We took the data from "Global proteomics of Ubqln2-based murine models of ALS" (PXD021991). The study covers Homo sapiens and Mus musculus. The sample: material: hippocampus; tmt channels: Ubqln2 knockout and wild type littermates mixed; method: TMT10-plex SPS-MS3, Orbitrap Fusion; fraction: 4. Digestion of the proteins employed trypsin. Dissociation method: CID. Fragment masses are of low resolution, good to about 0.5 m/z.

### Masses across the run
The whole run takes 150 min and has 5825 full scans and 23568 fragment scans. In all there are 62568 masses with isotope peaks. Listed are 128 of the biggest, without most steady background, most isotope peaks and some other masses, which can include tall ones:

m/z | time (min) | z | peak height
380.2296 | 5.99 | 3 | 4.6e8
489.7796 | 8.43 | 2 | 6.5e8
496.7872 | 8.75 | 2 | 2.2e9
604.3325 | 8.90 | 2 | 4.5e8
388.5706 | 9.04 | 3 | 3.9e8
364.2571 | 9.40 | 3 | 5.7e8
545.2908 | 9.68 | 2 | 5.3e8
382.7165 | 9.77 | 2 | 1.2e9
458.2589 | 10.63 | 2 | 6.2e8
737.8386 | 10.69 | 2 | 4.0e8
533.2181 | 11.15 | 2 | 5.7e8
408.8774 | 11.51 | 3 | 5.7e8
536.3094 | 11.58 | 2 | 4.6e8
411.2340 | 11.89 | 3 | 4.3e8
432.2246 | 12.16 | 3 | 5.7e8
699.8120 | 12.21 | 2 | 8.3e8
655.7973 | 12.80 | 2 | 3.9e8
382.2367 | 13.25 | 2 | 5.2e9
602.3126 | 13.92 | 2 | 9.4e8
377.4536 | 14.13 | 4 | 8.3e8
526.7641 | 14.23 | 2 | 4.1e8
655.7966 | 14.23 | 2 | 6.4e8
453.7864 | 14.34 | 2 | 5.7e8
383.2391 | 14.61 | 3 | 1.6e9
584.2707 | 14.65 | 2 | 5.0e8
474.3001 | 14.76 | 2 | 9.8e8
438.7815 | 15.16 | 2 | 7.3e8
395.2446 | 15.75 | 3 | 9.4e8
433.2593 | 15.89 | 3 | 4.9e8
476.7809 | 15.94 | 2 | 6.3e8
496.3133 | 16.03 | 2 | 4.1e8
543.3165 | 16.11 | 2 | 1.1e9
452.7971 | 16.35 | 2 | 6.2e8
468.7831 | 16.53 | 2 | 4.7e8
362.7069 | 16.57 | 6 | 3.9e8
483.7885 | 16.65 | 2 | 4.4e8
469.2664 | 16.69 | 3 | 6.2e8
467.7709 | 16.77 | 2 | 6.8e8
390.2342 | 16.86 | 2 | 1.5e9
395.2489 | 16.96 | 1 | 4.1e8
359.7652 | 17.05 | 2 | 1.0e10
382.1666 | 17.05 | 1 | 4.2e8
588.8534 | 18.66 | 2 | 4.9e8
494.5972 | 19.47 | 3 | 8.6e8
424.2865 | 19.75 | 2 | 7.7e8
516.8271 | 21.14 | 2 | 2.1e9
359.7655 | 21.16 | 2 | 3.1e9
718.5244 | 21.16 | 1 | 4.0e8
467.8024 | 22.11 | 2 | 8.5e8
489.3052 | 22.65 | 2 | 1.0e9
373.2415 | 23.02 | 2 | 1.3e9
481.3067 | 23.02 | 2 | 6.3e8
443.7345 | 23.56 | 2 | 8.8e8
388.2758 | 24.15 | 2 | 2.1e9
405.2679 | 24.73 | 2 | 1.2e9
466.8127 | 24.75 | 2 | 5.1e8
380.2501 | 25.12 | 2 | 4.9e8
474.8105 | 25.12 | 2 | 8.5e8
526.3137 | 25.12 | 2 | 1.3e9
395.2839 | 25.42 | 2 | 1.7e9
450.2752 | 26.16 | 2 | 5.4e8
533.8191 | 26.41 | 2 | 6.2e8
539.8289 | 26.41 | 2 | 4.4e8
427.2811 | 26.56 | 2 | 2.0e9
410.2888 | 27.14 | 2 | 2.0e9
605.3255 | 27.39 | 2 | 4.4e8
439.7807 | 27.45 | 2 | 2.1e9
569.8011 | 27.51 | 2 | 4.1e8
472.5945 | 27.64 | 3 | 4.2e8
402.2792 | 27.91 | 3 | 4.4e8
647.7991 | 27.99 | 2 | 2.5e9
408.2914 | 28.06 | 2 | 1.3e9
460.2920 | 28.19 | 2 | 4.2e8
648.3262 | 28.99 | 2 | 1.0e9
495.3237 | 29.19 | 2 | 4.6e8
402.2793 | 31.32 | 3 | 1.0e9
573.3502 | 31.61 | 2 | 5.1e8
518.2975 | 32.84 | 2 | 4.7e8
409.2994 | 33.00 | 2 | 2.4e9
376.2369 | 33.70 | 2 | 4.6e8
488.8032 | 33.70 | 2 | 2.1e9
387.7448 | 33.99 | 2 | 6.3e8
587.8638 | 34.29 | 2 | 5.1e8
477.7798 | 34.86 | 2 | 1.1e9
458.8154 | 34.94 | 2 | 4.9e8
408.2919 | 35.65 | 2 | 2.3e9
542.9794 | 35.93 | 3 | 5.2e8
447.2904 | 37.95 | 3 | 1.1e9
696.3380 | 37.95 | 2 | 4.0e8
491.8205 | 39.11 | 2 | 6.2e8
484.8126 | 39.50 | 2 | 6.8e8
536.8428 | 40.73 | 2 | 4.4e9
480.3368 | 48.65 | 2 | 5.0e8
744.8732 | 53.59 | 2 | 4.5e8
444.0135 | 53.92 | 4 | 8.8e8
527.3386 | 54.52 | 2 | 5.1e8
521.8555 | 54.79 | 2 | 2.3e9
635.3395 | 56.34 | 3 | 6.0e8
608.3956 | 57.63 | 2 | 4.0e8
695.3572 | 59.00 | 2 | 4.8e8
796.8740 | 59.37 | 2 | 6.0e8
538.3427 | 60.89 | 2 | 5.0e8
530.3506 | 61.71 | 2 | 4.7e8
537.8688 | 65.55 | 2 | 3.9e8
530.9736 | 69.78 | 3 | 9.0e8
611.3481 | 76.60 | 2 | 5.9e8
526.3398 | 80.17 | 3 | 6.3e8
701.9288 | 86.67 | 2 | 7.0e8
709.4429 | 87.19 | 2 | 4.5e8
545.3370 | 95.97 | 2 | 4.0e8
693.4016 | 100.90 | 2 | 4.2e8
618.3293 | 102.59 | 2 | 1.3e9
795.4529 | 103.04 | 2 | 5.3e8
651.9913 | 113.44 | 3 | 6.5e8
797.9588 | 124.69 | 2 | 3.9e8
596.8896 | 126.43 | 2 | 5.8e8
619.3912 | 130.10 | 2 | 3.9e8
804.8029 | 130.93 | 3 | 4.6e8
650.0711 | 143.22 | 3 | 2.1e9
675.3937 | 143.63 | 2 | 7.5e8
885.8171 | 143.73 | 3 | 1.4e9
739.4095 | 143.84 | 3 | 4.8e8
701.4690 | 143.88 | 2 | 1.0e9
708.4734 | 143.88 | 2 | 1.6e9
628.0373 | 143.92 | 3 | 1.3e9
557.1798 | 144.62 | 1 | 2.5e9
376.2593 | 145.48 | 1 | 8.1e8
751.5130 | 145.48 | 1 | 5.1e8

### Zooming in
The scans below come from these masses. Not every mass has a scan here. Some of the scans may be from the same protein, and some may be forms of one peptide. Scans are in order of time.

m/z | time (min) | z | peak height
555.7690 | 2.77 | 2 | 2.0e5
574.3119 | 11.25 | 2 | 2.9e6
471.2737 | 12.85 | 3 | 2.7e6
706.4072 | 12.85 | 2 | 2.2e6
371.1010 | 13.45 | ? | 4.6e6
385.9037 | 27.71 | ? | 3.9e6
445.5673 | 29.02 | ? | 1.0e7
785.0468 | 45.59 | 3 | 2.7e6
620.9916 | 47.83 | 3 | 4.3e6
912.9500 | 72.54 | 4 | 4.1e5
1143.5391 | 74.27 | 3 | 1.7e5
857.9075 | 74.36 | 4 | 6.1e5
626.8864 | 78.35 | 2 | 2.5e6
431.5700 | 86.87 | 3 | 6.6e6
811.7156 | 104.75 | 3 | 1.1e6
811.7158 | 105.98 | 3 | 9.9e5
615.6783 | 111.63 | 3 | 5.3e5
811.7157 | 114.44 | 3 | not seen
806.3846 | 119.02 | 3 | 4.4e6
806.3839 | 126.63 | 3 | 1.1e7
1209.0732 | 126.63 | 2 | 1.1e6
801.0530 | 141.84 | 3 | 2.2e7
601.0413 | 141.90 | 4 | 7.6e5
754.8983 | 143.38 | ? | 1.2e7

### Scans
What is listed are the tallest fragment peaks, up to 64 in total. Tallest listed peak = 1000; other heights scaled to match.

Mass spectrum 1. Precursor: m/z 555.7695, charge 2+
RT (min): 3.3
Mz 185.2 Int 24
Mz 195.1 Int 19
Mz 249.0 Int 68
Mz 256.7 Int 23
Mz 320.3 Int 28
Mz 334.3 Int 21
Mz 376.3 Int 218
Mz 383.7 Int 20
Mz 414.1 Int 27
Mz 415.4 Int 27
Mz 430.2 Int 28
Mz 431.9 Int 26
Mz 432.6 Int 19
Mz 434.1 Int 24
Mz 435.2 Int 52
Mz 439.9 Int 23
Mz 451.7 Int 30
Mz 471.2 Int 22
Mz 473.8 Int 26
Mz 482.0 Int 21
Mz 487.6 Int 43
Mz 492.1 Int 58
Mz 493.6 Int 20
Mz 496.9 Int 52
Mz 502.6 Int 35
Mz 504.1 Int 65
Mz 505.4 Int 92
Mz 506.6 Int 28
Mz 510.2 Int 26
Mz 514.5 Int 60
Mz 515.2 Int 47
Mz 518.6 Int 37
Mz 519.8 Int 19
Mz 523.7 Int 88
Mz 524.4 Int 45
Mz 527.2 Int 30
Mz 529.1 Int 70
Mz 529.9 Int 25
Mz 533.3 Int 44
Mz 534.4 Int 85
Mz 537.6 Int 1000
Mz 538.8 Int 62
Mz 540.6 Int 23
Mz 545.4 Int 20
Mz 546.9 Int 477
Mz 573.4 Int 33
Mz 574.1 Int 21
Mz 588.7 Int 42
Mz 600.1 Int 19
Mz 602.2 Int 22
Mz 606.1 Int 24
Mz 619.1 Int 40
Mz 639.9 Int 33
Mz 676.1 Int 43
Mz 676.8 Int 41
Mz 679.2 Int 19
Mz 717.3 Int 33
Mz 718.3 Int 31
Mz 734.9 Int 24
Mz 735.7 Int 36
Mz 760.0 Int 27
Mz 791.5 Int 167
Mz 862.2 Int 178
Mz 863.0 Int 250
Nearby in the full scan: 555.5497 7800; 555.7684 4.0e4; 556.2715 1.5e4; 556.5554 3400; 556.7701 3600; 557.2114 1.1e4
Call: TM[Oxidation]ADGNEK[TMT6plex]
Probability: 0.99
Peaks accounted for: 249.0 [b2], 376.3 [y1], 435.2 [b4], 492.1 [b5], 505.4 [y2], 546.9 [parent-18^2], 606.1 [b6], 717.3 [b7-18], 791.5 [y5], 862.2 [y6]

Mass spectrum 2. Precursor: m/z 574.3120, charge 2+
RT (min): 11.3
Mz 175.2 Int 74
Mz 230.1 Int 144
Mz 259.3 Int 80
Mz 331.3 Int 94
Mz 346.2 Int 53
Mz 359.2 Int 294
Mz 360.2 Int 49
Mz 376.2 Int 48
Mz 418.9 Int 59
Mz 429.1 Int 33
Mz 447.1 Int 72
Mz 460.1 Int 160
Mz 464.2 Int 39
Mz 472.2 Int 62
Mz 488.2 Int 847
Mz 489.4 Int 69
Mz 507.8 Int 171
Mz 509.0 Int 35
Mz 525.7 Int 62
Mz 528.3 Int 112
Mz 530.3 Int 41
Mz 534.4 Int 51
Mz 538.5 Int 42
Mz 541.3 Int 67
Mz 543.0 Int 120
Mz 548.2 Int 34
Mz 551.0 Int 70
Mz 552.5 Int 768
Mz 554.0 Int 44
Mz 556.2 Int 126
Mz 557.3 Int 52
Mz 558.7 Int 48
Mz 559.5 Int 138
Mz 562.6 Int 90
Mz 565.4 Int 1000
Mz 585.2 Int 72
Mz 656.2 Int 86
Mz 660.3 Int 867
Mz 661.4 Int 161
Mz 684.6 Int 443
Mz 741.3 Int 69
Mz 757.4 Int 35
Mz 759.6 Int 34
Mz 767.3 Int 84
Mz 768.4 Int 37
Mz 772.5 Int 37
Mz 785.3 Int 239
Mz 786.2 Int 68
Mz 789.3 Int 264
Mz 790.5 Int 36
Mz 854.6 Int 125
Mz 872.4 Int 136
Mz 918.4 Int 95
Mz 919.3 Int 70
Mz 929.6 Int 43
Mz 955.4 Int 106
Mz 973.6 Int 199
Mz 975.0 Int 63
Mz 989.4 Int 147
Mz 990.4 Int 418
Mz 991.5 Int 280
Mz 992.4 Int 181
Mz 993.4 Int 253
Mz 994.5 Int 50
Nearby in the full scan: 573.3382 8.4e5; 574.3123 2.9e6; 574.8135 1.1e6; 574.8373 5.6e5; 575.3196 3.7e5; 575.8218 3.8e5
Call: [TMT6plex]-EEPVTSTR
Probability: 0.99
Peaks accounted for: 175.2 [y1], 331.3 [a1], 346.2 [y3-17], 359.2 [b1], 360.2 [b1 iso1], 447.1 [y4-17], 460.1 [a2], 464.2 [y4], 488.2 [b2], 489.4 [b2 iso1], 565.4 [parent-18^2], 585.2 [b3], 660.3 [y6], 661.4 [y6 iso1], 684.6 [b4], 767.3 [b5-18], 768.4 [b5-18 iso1], 772.5 [y7-17], 785.3 [b5], 786.2 [b5 iso1], 789.3 [y7], 790.5 [y7 iso1], 872.4 [b6], 955.4 [b7-18], 973.6 [b7]

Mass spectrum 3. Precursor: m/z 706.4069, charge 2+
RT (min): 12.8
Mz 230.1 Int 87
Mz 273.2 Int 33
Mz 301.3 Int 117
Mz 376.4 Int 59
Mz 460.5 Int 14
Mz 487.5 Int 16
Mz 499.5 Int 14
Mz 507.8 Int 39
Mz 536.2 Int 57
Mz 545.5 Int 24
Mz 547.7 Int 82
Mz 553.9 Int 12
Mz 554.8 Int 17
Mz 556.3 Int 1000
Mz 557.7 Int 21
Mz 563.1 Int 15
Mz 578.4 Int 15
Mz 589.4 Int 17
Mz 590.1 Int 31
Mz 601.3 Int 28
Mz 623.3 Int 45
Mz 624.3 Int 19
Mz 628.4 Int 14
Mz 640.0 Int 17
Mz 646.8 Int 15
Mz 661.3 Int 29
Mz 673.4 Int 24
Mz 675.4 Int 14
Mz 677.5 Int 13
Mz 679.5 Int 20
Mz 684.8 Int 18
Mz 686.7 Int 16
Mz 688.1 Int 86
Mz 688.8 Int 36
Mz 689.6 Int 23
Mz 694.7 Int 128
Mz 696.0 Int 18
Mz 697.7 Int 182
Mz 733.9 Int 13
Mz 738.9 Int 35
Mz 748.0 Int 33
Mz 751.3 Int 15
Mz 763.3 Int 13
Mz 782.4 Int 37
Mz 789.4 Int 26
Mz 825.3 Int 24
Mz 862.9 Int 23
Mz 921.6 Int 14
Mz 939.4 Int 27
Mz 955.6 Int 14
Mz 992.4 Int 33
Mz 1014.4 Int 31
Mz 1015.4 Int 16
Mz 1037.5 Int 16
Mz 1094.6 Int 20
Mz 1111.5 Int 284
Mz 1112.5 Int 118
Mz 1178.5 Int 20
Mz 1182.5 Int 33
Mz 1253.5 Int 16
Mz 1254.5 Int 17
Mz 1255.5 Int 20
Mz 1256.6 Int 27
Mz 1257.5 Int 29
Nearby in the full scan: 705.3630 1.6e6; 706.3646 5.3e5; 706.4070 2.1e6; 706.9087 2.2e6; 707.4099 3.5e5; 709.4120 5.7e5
Call: [TMT6plex]-APPQQNGNK[TMT6plex]
Probability: 0.98
Peaks accounted for: 273.2 [a1], 301.3 [b1], 507.8 [y7^2], 556.3 [y8^2], 623.3 [b4], 624.3 [b4 iso1], 661.3 [y4], 697.7 [parent-18^2], 789.4 [y5], 1014.4 [y7], 1015.4 [y7 iso1], 1094.6 [y8-17], 1111.5 [y8], 1112.5 [y8 iso1]

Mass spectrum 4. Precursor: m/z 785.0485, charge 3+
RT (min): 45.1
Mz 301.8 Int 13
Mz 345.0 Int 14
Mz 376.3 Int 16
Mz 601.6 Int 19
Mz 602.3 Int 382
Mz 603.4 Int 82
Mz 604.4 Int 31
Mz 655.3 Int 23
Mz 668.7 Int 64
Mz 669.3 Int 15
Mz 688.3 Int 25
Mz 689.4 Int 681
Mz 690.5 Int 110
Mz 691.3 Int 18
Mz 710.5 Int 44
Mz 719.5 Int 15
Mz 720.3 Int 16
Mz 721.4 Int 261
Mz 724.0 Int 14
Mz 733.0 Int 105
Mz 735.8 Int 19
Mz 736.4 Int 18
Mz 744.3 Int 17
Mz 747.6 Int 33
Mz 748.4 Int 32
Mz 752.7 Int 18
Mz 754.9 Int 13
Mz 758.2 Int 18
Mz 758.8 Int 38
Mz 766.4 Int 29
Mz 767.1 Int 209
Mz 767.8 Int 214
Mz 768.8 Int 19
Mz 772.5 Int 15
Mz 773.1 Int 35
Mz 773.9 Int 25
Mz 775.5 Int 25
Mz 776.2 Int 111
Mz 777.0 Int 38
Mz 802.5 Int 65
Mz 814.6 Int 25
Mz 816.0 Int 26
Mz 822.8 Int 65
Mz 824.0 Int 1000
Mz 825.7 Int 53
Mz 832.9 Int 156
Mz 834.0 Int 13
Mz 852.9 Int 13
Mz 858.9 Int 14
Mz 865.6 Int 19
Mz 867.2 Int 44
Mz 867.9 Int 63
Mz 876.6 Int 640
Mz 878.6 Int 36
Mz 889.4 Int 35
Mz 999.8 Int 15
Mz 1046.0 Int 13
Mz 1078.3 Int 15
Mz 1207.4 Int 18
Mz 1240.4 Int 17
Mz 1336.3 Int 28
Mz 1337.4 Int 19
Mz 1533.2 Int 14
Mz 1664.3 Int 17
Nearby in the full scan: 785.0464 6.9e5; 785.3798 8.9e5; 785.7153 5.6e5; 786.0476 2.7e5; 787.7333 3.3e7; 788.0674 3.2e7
Call: [TMT6plex]-C[Carbamidomethyl]QETESNEEQSISPEK[TMT6plex]
Probability: 0.99
Peaks accounted for: 602.3 [y3], 603.4 [y3 iso1], 668.7 [b9^2], 689.4 [y4], 690.5 [y4 iso1], 733.0 [b10^2], 767.1 [b11-18^2], 776.2 [b11^2], 802.5 [y5], 824.0 [b12-18^2], 832.9 [b12^2], 876.6 [b13^2], 889.4 [y6], 1336.3 [b9], 1337.4 [b9 iso1]

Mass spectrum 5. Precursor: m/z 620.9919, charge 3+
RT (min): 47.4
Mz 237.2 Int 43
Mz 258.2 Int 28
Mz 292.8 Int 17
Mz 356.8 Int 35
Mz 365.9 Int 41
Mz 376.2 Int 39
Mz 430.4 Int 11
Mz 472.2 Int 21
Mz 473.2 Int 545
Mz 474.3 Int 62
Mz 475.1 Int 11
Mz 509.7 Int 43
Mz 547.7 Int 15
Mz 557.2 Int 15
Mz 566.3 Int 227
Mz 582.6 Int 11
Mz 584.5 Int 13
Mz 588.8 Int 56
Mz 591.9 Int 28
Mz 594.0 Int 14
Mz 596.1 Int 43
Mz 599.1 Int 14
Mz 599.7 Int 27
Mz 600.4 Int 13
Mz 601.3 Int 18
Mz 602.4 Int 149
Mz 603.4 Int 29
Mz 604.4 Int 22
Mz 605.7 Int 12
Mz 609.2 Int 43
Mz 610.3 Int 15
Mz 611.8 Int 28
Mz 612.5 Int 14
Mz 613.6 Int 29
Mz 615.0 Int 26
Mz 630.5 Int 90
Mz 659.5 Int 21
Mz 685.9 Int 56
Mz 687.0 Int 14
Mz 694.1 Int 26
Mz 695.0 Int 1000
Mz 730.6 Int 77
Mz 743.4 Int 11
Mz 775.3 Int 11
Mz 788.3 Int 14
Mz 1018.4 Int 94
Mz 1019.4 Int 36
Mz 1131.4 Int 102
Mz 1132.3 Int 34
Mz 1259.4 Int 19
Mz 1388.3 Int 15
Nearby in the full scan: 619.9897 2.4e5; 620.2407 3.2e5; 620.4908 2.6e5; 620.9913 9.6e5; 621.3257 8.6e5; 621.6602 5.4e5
Call: [TMT6plex]-AQTEEDDLQEPK[TMT6plex]
Probability: 0.99
Peaks accounted for: 237.2 [y2^2], 365.9 [y4^2], 376.2 [y1], 473.2 [y2], 474.3 [y2 iso1], 509.7 [b7^2], 566.3 [b8^2], 602.4 [y3], 603.4 [y3 iso1], 615.0 [parent-18^3], 630.5 [b9^2], 659.5 [b4], 685.9 [b10-18^2], 695.0 [b10^2], 730.6 [y4], 788.3 [b5], 1018.4 [b7], 1019.4 [b7 iso1], 1131.4 [b8], 1132.3 [b8 iso1]

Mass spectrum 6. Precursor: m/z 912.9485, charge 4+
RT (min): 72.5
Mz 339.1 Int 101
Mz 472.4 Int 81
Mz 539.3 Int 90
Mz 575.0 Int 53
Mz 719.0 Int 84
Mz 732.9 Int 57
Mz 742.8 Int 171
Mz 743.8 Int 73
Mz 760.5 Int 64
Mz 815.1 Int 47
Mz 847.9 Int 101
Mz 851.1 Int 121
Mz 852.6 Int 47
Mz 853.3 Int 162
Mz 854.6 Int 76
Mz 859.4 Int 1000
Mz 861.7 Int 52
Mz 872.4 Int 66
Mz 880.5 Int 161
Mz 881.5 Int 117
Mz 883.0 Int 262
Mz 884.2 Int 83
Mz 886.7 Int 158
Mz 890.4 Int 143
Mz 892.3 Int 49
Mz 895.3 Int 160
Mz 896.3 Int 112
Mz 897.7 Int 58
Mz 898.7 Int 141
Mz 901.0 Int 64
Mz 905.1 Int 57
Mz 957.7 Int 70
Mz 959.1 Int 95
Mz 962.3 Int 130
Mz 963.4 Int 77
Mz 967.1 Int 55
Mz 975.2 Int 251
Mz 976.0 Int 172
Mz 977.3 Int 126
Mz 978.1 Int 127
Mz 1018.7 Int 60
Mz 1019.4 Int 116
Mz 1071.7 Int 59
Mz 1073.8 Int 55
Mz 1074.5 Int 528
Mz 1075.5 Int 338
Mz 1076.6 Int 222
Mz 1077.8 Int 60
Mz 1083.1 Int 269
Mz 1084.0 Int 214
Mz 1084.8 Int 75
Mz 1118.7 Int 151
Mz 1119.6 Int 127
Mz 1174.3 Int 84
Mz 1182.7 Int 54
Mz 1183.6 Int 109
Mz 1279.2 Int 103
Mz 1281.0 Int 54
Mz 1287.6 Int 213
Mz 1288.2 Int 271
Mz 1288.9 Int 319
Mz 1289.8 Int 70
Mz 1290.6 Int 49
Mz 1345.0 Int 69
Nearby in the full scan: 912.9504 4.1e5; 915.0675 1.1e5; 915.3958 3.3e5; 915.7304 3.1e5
Call: [TMT6plex]-QAQSSTEIPLQAESGQGTEEEAAK[TMT6plex]DGEENR at M+1
Probability: 0.50
Peaks accounted for: 539.3 [b3-18 or y7^2], 975.2 [y16^2], 1018.7 [y17^2], 1074.5 [b8], 1075.5 [b8 iso1], 1083.1 [y18^2], 1118.7 [y19^2], 1182.7 [y20^2], 1287.6 [y22^2]

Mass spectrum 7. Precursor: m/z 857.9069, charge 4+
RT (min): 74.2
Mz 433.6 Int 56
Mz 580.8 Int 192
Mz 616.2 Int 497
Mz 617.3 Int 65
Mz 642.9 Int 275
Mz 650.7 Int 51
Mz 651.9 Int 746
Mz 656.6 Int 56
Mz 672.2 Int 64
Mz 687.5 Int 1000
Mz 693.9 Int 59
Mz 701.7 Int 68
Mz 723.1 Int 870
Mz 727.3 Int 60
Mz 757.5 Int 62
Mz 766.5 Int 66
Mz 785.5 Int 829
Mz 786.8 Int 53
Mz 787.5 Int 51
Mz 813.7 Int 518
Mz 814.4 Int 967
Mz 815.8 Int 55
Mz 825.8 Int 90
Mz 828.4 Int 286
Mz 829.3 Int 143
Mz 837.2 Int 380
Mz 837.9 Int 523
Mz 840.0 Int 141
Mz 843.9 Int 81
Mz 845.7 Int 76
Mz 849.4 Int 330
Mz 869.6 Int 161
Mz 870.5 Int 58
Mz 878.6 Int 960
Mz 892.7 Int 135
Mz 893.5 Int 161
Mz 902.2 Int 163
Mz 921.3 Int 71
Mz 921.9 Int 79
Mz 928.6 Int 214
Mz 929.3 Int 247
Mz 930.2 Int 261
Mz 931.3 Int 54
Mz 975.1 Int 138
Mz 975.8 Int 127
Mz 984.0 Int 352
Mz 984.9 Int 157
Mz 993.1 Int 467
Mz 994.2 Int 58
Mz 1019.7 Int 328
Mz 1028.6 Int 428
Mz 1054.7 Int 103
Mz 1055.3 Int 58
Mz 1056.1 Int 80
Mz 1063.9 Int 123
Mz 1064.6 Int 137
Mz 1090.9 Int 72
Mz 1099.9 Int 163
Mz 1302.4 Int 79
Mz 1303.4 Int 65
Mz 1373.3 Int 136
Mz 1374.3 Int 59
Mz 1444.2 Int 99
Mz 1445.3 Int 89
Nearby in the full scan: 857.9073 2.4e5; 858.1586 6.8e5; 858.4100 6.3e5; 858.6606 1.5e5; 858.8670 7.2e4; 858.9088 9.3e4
Call: [TMT6plex]-QSQVTEEEAAAAQTEGPSTPSSFPAQEEHR
Probability: 0.90
Peaks accounted for: 433.6 [y7^2], 642.9 [y11^2], 651.9 [b10^2], 672.2 [b4], 687.5 [b11^2], 723.1 [b12^2], 785.5 [y14^2], 813.7 [y15^2], 869.6 [y16-18^2], 878.6 [y16^2], 902.2 [b15^2], 929.3 [y17^2], 993.1 [y18^2], 1028.6 [y19^2], 1063.9 [y20^2 or b19-18^2], 1099.9 [y21^2]

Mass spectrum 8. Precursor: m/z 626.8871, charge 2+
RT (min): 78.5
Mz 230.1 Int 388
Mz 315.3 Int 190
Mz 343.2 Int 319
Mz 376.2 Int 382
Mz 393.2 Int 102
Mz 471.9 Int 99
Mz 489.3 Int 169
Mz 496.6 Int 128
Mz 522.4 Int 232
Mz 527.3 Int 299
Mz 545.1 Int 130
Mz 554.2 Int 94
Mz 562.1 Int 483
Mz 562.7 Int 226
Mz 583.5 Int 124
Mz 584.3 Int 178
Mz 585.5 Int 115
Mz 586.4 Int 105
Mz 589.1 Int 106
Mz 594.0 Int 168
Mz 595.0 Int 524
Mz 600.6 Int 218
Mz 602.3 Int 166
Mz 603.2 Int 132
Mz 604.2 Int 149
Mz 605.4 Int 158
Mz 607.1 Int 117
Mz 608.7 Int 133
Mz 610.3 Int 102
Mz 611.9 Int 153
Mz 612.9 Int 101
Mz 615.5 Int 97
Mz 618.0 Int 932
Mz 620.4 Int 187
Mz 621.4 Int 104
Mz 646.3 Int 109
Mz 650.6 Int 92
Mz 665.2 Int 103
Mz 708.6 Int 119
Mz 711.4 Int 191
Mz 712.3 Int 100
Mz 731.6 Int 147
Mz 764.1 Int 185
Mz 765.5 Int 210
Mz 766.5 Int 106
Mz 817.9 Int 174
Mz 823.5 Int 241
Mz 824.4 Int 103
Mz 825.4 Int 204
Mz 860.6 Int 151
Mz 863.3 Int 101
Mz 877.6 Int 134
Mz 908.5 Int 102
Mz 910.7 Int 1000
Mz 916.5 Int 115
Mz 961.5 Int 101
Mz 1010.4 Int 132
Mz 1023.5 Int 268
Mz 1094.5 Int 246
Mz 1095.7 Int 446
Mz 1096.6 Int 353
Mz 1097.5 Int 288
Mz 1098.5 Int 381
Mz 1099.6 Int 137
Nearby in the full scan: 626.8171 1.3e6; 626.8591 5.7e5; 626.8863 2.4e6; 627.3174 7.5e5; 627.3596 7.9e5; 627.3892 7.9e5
Call: [TMT6plex]-ISGYNIK[TMT6plex]
Probability: 0.99
Peaks accounted for: 315.3 [a1], 343.2 [b1], 376.2 [y1], 489.3 [y2], 618.0 [parent-18^2], 823.5 [y5], 824.4 [y5 iso1], 877.6 [b6], 910.7 [y6]

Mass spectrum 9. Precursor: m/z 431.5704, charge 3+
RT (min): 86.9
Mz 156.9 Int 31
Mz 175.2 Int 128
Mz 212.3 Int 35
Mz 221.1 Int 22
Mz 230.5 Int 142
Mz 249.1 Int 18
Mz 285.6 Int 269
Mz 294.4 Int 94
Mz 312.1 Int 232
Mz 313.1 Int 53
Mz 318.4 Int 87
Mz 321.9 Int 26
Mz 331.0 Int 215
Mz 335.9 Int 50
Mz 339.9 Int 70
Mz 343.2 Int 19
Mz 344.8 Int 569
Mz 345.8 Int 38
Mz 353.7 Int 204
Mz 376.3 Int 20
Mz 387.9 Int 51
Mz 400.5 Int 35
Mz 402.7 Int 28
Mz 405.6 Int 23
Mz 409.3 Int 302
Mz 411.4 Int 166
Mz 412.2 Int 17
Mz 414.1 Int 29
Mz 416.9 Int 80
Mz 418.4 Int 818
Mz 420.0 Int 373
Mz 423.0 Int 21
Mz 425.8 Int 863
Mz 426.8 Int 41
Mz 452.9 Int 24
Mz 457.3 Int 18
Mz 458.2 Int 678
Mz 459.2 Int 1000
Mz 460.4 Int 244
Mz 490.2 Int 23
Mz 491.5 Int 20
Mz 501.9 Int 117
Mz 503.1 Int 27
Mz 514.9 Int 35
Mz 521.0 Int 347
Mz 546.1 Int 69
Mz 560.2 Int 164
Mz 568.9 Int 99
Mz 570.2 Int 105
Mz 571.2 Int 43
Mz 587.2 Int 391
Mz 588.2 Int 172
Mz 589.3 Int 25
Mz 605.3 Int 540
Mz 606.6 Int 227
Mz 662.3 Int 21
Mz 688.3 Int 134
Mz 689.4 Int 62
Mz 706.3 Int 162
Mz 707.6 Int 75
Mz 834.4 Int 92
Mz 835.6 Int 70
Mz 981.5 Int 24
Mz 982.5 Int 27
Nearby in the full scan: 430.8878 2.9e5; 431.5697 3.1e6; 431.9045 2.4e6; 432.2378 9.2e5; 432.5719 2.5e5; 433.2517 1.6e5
Call: [TMT6plex]-LDFTQFHR
Probability: 0.99
Peaks accounted for: 175.2 [y1], 230.5 [y5^3 or y3^2], 285.6 [y4-17^2 or y4-18^2], 294.4 [y4^2], 312.1 [y2], 343.2 [b1], 344.8 [y5^2], 353.7 [b4^2], 418.4 [y6^2], 425.8 [parent-18^3], 458.2 [b2], 459.2 [y3], 460.4 [y3 iso1], 560.2 [b7^2], 587.2 [y4], 588.2 [y4 iso1], 605.3 [b3], 688.3 [y5], 689.4 [y5 iso1], 706.3 [b4], 834.4 [b5], 981.5 [b6]

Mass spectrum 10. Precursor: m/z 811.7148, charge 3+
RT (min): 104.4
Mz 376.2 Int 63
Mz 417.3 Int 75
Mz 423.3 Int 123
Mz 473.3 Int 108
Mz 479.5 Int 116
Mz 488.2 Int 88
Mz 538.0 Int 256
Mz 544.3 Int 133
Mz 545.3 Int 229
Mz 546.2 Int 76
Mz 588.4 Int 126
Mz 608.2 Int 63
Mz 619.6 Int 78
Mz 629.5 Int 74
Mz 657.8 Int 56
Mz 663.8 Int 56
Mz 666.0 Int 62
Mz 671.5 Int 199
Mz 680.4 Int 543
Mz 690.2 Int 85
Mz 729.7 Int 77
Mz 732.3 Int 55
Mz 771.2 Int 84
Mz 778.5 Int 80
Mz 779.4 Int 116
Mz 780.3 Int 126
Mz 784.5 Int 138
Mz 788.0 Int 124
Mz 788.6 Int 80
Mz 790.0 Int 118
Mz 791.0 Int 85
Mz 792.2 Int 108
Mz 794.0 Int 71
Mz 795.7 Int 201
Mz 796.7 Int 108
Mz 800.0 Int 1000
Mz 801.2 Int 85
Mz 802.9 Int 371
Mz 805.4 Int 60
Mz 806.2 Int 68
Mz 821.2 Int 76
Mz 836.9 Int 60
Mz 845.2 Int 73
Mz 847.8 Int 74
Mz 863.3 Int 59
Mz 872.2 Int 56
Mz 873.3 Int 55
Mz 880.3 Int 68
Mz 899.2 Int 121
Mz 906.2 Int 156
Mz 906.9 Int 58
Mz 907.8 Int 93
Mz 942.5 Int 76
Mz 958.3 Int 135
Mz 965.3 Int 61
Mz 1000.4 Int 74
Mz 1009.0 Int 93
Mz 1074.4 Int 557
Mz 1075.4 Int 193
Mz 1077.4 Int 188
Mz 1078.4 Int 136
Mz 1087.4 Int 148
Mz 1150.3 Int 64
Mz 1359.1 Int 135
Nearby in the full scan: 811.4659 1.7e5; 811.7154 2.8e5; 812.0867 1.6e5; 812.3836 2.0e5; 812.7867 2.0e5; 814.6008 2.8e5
Call: [TMT6plex]-ASM[Oxidation]M[Oxidation]YLENGTPDTAAMALER
Probability: 0.90
Peaks accounted for: 417.3 [y3], 488.2 [y4], 538.0 [y10^2], 588.4 [y11^2], 671.5 [b10-18^2], 680.4 [b10^2], 690.2 [y6], 836.9 [b13^2], 845.2 [b5], 863.3 [b14-18^2], 872.2 [b14^2], 907.8 [b15^2], 958.3 [b6], 1009.0 [b17^2], 1074.4 [y10], 1075.4 [y10 iso1], 1087.4 [b7]

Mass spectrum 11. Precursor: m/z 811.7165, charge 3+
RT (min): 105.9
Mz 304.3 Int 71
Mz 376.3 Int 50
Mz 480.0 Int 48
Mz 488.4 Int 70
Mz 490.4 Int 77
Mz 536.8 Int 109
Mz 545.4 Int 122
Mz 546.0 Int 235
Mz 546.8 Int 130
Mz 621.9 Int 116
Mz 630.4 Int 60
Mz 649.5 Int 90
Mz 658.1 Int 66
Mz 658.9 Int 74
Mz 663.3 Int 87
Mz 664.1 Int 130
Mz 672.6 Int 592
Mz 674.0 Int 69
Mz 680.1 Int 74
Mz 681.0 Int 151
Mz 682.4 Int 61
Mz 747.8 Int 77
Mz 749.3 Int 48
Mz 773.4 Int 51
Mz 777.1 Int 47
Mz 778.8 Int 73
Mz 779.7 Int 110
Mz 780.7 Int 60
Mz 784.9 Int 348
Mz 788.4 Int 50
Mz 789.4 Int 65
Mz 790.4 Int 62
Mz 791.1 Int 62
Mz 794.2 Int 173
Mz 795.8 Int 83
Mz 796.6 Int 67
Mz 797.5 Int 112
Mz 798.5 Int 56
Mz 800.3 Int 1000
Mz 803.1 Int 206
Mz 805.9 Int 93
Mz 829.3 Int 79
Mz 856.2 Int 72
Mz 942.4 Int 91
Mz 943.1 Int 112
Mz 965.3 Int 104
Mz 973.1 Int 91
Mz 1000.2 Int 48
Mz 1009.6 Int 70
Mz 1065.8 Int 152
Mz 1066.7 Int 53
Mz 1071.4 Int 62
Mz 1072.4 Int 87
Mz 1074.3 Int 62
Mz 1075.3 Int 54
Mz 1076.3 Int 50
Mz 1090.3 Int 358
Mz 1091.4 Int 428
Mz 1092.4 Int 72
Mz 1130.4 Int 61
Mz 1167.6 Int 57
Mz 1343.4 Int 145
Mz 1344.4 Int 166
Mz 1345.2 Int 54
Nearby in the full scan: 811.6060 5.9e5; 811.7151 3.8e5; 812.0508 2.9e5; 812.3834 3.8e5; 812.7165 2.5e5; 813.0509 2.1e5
Call: [TMT6plex]-ASM[Oxidation]MYLENGTPDTAAM[Oxidation]ALER
Probability: 0.45
Other possibilities: [TMT6plex]-ASMM[Oxidation]YLENGTPDTAAM[Oxidation]ALER 0.40
Localization is not certain.
Peaks accounted for (top candidate): 546.0 [y10^2], 621.9 [b9^2], 663.3 [b10-18^2], 672.6 [b10^2], 777.1 [y7], 794.2 [y15-17^2 or y15-18^2], 803.1 [y15^2], 805.9 [parent-18^3], 829.3 [b5], 942.4 [b6], 973.1 [b16^2], 1065.8 [b18^2], 1071.4 [b7], 1072.4 [y10-18], 1090.3 [y10], 1343.4 [b10], 1344.4 [y13-18], 1345.2 [y13-18 iso1]

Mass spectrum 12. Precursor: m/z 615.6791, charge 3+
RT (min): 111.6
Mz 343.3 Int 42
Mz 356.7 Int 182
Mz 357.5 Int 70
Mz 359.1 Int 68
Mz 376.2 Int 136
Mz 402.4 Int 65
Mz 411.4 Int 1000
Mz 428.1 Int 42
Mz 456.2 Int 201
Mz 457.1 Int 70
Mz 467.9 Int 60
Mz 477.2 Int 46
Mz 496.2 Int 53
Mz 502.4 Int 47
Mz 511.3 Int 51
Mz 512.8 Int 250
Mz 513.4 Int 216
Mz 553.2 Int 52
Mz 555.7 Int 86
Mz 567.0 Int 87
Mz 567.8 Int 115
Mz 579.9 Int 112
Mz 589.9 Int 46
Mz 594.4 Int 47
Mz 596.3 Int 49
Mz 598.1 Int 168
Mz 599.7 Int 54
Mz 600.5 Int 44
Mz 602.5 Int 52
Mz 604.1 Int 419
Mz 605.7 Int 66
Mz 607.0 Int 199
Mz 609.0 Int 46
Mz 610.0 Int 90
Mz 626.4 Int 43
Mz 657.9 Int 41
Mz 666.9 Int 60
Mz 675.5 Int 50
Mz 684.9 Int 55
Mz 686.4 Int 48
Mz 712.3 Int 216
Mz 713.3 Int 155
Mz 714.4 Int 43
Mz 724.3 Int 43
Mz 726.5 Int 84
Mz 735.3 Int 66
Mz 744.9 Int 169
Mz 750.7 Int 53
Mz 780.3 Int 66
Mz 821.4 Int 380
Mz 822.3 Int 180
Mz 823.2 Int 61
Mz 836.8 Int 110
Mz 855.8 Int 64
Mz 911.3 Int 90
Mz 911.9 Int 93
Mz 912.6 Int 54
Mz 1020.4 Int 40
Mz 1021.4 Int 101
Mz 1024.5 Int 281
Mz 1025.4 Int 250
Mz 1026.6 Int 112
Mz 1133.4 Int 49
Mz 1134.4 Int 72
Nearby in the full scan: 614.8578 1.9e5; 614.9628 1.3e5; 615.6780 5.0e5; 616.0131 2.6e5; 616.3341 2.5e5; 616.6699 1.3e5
Call: [TMT6plex]-EGPVEIGLPC[Carbamidomethyl]STK[TMT6plex]
Probability: 0.99
Peaks accounted for: 359.1 [b1], 376.2 [y1], 411.4 [y5^2], 456.2 [b7^2], 467.9 [y6^2], 477.2 [y2], 512.8 [b8^2], 594.4 [b4-18], 610.0 [parent-18^3], 666.9 [y10^2], 684.9 [b11^2], 724.3 [y4], 726.5 [b12-18^2], 821.4 [y5], 822.3 [y5 iso1], 911.3 [b7], 1024.5 [b8]

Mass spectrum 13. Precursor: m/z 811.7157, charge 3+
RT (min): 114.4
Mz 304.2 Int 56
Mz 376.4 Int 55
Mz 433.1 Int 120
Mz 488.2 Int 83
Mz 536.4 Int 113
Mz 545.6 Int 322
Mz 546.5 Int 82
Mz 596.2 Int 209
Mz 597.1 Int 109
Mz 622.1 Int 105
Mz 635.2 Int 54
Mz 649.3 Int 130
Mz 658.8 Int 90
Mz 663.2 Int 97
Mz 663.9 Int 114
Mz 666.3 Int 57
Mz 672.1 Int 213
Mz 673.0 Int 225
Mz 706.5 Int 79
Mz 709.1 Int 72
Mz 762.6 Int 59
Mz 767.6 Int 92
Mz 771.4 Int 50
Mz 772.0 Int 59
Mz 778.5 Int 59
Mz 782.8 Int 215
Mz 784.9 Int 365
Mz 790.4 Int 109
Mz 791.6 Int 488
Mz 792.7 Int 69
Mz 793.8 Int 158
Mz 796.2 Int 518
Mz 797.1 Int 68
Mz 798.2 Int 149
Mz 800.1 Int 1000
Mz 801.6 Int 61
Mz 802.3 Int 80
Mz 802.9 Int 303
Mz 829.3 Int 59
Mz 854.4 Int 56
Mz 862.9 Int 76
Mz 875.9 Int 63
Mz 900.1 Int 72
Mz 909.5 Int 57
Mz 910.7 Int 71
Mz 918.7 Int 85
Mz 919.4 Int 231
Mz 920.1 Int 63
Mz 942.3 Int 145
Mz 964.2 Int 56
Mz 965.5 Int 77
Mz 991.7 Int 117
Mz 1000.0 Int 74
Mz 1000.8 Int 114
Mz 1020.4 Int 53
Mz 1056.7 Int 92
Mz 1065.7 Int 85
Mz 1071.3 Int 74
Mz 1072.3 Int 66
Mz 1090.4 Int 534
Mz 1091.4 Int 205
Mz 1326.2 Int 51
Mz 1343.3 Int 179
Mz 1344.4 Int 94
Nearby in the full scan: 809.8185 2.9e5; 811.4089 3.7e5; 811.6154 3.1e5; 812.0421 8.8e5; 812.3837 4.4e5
Call: [TMT6plex]-ASMM[Oxidation]YLENGTPDTAAM[Oxidation]ALER
Probability: 0.50
Other possibilities: [TMT6plex]-ASM[Oxidation]MYLENGTPDTAAM[Oxidation]ALER 0.50
Localization is not certain.
Peaks accounted for (top candidate): 304.2 [y2], 488.2 [y4], 545.6 [y10^2], 596.2 [y11^2], 635.2 [y5], 663.2 [b10-18^2], 666.3 [b4], 672.1 [b10^2], 778.5 [b12^2], 793.8 [y15-18^2], 802.9 [y15^2], 829.3 [b5], 942.3 [b6], 1000.0 [b17-18^2], 1065.7 [b18^2], 1071.3 [b7], 1090.4 [y10], 1091.4 [y10 iso1], 1343.3 [b10], 1344.4 [b10 iso1]

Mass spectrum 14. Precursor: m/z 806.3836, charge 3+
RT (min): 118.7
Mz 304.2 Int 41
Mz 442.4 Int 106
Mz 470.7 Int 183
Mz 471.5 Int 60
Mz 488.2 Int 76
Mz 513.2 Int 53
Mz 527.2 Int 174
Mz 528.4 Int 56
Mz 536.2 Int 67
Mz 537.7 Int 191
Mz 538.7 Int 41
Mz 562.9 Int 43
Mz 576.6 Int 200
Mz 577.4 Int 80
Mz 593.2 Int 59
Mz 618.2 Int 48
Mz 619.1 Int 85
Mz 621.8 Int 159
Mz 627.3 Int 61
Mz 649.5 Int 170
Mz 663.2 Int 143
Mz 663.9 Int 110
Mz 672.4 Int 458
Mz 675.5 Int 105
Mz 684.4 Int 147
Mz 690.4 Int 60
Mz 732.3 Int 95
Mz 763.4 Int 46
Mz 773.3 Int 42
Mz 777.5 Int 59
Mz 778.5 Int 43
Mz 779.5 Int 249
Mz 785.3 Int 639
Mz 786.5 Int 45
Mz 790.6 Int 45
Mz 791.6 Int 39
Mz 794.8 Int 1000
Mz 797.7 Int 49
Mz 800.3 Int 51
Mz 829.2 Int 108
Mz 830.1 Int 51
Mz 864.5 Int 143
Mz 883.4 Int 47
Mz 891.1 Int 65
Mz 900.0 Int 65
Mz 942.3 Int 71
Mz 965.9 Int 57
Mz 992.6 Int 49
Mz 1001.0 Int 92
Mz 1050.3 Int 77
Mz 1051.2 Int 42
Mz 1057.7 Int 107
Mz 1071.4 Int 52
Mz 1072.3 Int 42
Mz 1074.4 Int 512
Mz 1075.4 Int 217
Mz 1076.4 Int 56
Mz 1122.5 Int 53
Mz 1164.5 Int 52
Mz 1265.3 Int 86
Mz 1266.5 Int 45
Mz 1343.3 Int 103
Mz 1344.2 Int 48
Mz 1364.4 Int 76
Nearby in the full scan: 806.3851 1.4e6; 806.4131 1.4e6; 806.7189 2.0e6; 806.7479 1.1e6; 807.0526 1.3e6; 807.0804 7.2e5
Call: [TMT6plex]-ASM[Oxidation]MYLENGTPDTAAMALER
Probability: 0.45
Other possibilities: [TMT6plex]-ASMM[Oxidation]YLENGTPDTAAMALER 0.45
Localization is not certain.
Peaks accounted for (top candidate): 488.2 [y4], 537.7 [y10^2], 619.1 [y5], 621.8 [b9^2], 663.2 [b10-18^2], 672.4 [b10^2], 794.8 [y15^2], 800.3 [parent-18^3], 829.2 [b5], 830.1 [b5 iso1], 864.5 [b14^2], 900.0 [b15^2], 942.3 [b6], 1001.0 [b17^2], 1057.7 [b18^2], 1071.4 [b7], 1072.3 [b7 iso1], 1074.4 [y10], 1075.4 [y10 iso1], 1343.3 [b10], 1344.2 [b10 iso1]

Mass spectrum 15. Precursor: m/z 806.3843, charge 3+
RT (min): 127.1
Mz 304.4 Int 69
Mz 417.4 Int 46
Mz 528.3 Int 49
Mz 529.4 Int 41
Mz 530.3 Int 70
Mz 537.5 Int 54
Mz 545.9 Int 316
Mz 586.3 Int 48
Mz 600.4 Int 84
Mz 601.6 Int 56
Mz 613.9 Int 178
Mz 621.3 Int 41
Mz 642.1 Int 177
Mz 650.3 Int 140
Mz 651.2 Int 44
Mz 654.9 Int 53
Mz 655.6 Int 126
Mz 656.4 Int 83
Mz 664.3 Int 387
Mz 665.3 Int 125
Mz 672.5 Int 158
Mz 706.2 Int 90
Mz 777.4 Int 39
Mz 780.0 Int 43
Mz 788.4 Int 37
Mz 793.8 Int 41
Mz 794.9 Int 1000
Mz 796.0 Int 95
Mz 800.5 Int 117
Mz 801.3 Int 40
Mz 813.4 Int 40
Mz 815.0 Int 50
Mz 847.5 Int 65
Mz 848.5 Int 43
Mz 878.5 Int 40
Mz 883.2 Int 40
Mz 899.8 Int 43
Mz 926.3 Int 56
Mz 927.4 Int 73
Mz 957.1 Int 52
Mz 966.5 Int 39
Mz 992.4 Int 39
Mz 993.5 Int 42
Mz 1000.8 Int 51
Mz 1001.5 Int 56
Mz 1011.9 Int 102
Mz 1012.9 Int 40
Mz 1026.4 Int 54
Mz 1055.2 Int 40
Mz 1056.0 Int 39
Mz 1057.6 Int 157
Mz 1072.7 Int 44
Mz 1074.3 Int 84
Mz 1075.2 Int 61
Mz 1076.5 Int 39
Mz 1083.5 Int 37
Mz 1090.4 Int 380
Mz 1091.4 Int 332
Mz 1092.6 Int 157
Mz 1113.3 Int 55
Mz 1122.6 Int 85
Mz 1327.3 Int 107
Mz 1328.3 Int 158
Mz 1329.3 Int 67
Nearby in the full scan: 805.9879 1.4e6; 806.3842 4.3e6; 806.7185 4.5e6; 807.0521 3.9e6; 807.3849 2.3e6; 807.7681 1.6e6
Call: [TMT6plex]-ASMMYLENGTPDTAAM[Oxidation]ALER
Probability: 0.99
Peaks accounted for: 545.9 [y10^2], 613.9 [b9^2], 650.3 [b4], 651.2 [b4 iso1], 655.6 [b10-18^2 or b10-17^2], 664.3 [b10^2], 706.2 [y6], 777.4 [y7], 800.5 [parent-18^3], 813.4 [b5], 878.5 [y8], 926.3 [b6], 993.5 [y9], 1000.8 [b17^2], 1057.6 [b18^2], 1090.4 [y10], 1091.4 [y10 iso1], 1327.3 [b10]

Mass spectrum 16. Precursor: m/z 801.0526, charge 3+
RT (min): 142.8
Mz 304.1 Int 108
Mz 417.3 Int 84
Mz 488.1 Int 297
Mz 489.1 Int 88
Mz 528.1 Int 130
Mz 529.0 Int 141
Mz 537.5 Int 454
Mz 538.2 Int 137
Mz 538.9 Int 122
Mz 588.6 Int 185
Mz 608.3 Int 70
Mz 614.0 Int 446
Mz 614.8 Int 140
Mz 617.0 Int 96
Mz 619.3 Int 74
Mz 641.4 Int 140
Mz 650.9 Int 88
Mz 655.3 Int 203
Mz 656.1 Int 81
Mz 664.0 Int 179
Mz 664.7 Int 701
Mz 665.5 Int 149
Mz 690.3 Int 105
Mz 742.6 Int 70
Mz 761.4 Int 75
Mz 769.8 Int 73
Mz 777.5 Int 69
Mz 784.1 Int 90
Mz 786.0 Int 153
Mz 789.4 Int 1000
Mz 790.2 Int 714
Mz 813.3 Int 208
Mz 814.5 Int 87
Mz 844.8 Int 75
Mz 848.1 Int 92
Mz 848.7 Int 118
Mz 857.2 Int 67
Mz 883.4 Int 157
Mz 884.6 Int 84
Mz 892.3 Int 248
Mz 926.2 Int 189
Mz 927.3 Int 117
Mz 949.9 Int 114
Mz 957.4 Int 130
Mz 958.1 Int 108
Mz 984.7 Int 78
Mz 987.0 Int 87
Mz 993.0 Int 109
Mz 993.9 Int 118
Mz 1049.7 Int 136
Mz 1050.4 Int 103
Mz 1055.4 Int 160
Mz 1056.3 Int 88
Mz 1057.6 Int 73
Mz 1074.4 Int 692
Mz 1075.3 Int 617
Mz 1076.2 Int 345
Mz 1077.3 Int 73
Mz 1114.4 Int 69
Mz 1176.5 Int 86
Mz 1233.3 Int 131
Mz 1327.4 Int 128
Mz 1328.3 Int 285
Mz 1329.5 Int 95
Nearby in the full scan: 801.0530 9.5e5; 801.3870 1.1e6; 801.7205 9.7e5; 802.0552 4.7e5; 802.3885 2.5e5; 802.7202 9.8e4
Compared with scan 15, the neutral mass is about 16.00 Da lighter. Recurring here: scan 15's b5, b10 and b10^2. Moved by the same mass, divided by the ion's charge: scan 15's b17^2 to 993.0, b18^2 to 1049.7, y6 to 690.3, y10 to 1074.4, y10^2 to 537.5.
Call: [TMT6plex]-ASMMYLENGTPDTAAMALER
Probability: 0.99
Peaks accounted for: 304.1 [y2], 488.1 [y4], 489.1 [y4 iso1], 537.5 [y10^2], 588.6 [y11^2], 617.0 [y12^2], 619.3 [y5], 655.3 [b10-18^2], 664.7 [b10^2], 690.3 [y6], 813.3 [b5], 892.3 [b15^2], 957.4 [b16^2], 993.0 [b17^2], 1049.7 [b18^2], 1055.4 [b7], 1056.3 [b7 iso1], 1074.4 [y10], 1114.4 [b19^2], 1327.4 [b10]

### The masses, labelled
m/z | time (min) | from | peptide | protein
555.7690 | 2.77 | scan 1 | TM[Oxidation]ADGNEK[TMT6plex] | Ywhah
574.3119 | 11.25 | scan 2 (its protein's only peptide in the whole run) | [TMT6plex]-EEPVTSTR | Rpap1 (rests on one peptide)
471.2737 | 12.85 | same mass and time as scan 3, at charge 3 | [TMT6plex]-APPQQNGNK[TMT6plex] | Ctif
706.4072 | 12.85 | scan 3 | [TMT6plex]-APPQQNGNK[TMT6plex] | Ctif
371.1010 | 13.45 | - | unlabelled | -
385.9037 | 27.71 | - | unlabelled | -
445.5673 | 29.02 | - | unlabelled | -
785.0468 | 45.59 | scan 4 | [TMT6plex]-C[Carbamidomethyl]QETESNEEQSISPEK[TMT6plex] | Akap12
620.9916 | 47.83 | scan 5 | [TMT6plex]-AQTEEDDLQEPK[TMT6plex] | Akap12
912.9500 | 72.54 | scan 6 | [TMT6plex]-QAQSSTEIPLQAESGQGTEEEAAK[TMT6plex]DGEENR at M+1 (only a guess) | Akap12, if the peptide is right
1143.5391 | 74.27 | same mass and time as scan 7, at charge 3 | [TMT6plex]-QSQVTEEEAAAAQTEGPSTPSSFPAQEEHR | Akap12
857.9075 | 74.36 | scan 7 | [TMT6plex]-QSQVTEEEAAAAQTEGPSTPSSFPAQEEHR | Akap12
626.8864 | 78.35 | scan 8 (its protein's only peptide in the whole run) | [TMT6plex]-ISGYNIK[TMT6plex] | Ubr1 (rests on one peptide)
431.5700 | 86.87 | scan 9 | [TMT6plex]-LDFTQFHR | Ctif
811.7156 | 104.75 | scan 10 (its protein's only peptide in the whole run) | [TMT6plex]-ASM[Oxidation]M[Oxidation]YLENGTPDTAAMALER | Napg (rests on one peptide)
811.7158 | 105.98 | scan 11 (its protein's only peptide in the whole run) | [TMT6plex]-ASM[Oxidation]MYLENGTPDTAAM[Oxidation]ALER (site uncertain) | Napg (rests on one peptide)
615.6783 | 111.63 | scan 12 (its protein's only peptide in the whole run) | [TMT6plex]-EGPVEIGLPC[Carbamidomethyl]STK[TMT6plex] | Prkcq (rests on one peptide)
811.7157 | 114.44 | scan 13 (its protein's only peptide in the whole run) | [TMT6plex]-ASMM[Oxidation]YLENGTPDTAAM[Oxidation]ALER (site uncertain) | Napg (rests on one peptide)
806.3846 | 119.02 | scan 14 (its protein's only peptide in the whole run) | [TMT6plex]-ASM[Oxidation]MYLENGTPDTAAMALER (site uncertain) | Napg (rests on one peptide)
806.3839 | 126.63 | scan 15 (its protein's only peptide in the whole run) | [TMT6plex]-ASMMYLENGTPDTAAM[Oxidation]ALER | Napg (rests on one peptide)
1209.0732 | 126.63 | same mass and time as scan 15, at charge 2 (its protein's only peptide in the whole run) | [TMT6plex]-ASMMYLENGTPDTAAM[Oxidation]ALER | Napg (rests on one peptide)
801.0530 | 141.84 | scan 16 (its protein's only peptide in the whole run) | [TMT6plex]-ASMMYLENGTPDTAAMALER | Napg (rests on one peptide)
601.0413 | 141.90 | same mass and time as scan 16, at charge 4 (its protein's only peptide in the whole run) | [TMT6plex]-ASMMYLENGTPDTAAMALER | Napg (rests on one peptide)
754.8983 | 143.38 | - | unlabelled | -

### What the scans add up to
- Scans 3 and 9: 2 peptides of CBP80/20-dependent translation initiation factor (Ctif, Q6PEE2). These scans cover residues 80-88 and 120-127 of its 600 residues.
- Scans 4, 5 and 7: 3 peptides of A-kinase anchor protein 12 (Akap12, Q9WTQ5). These scans cover residues 1173-1202, 1280-1295 and 1667-1678 of its 1684 residues. Scan 6 may belong here too.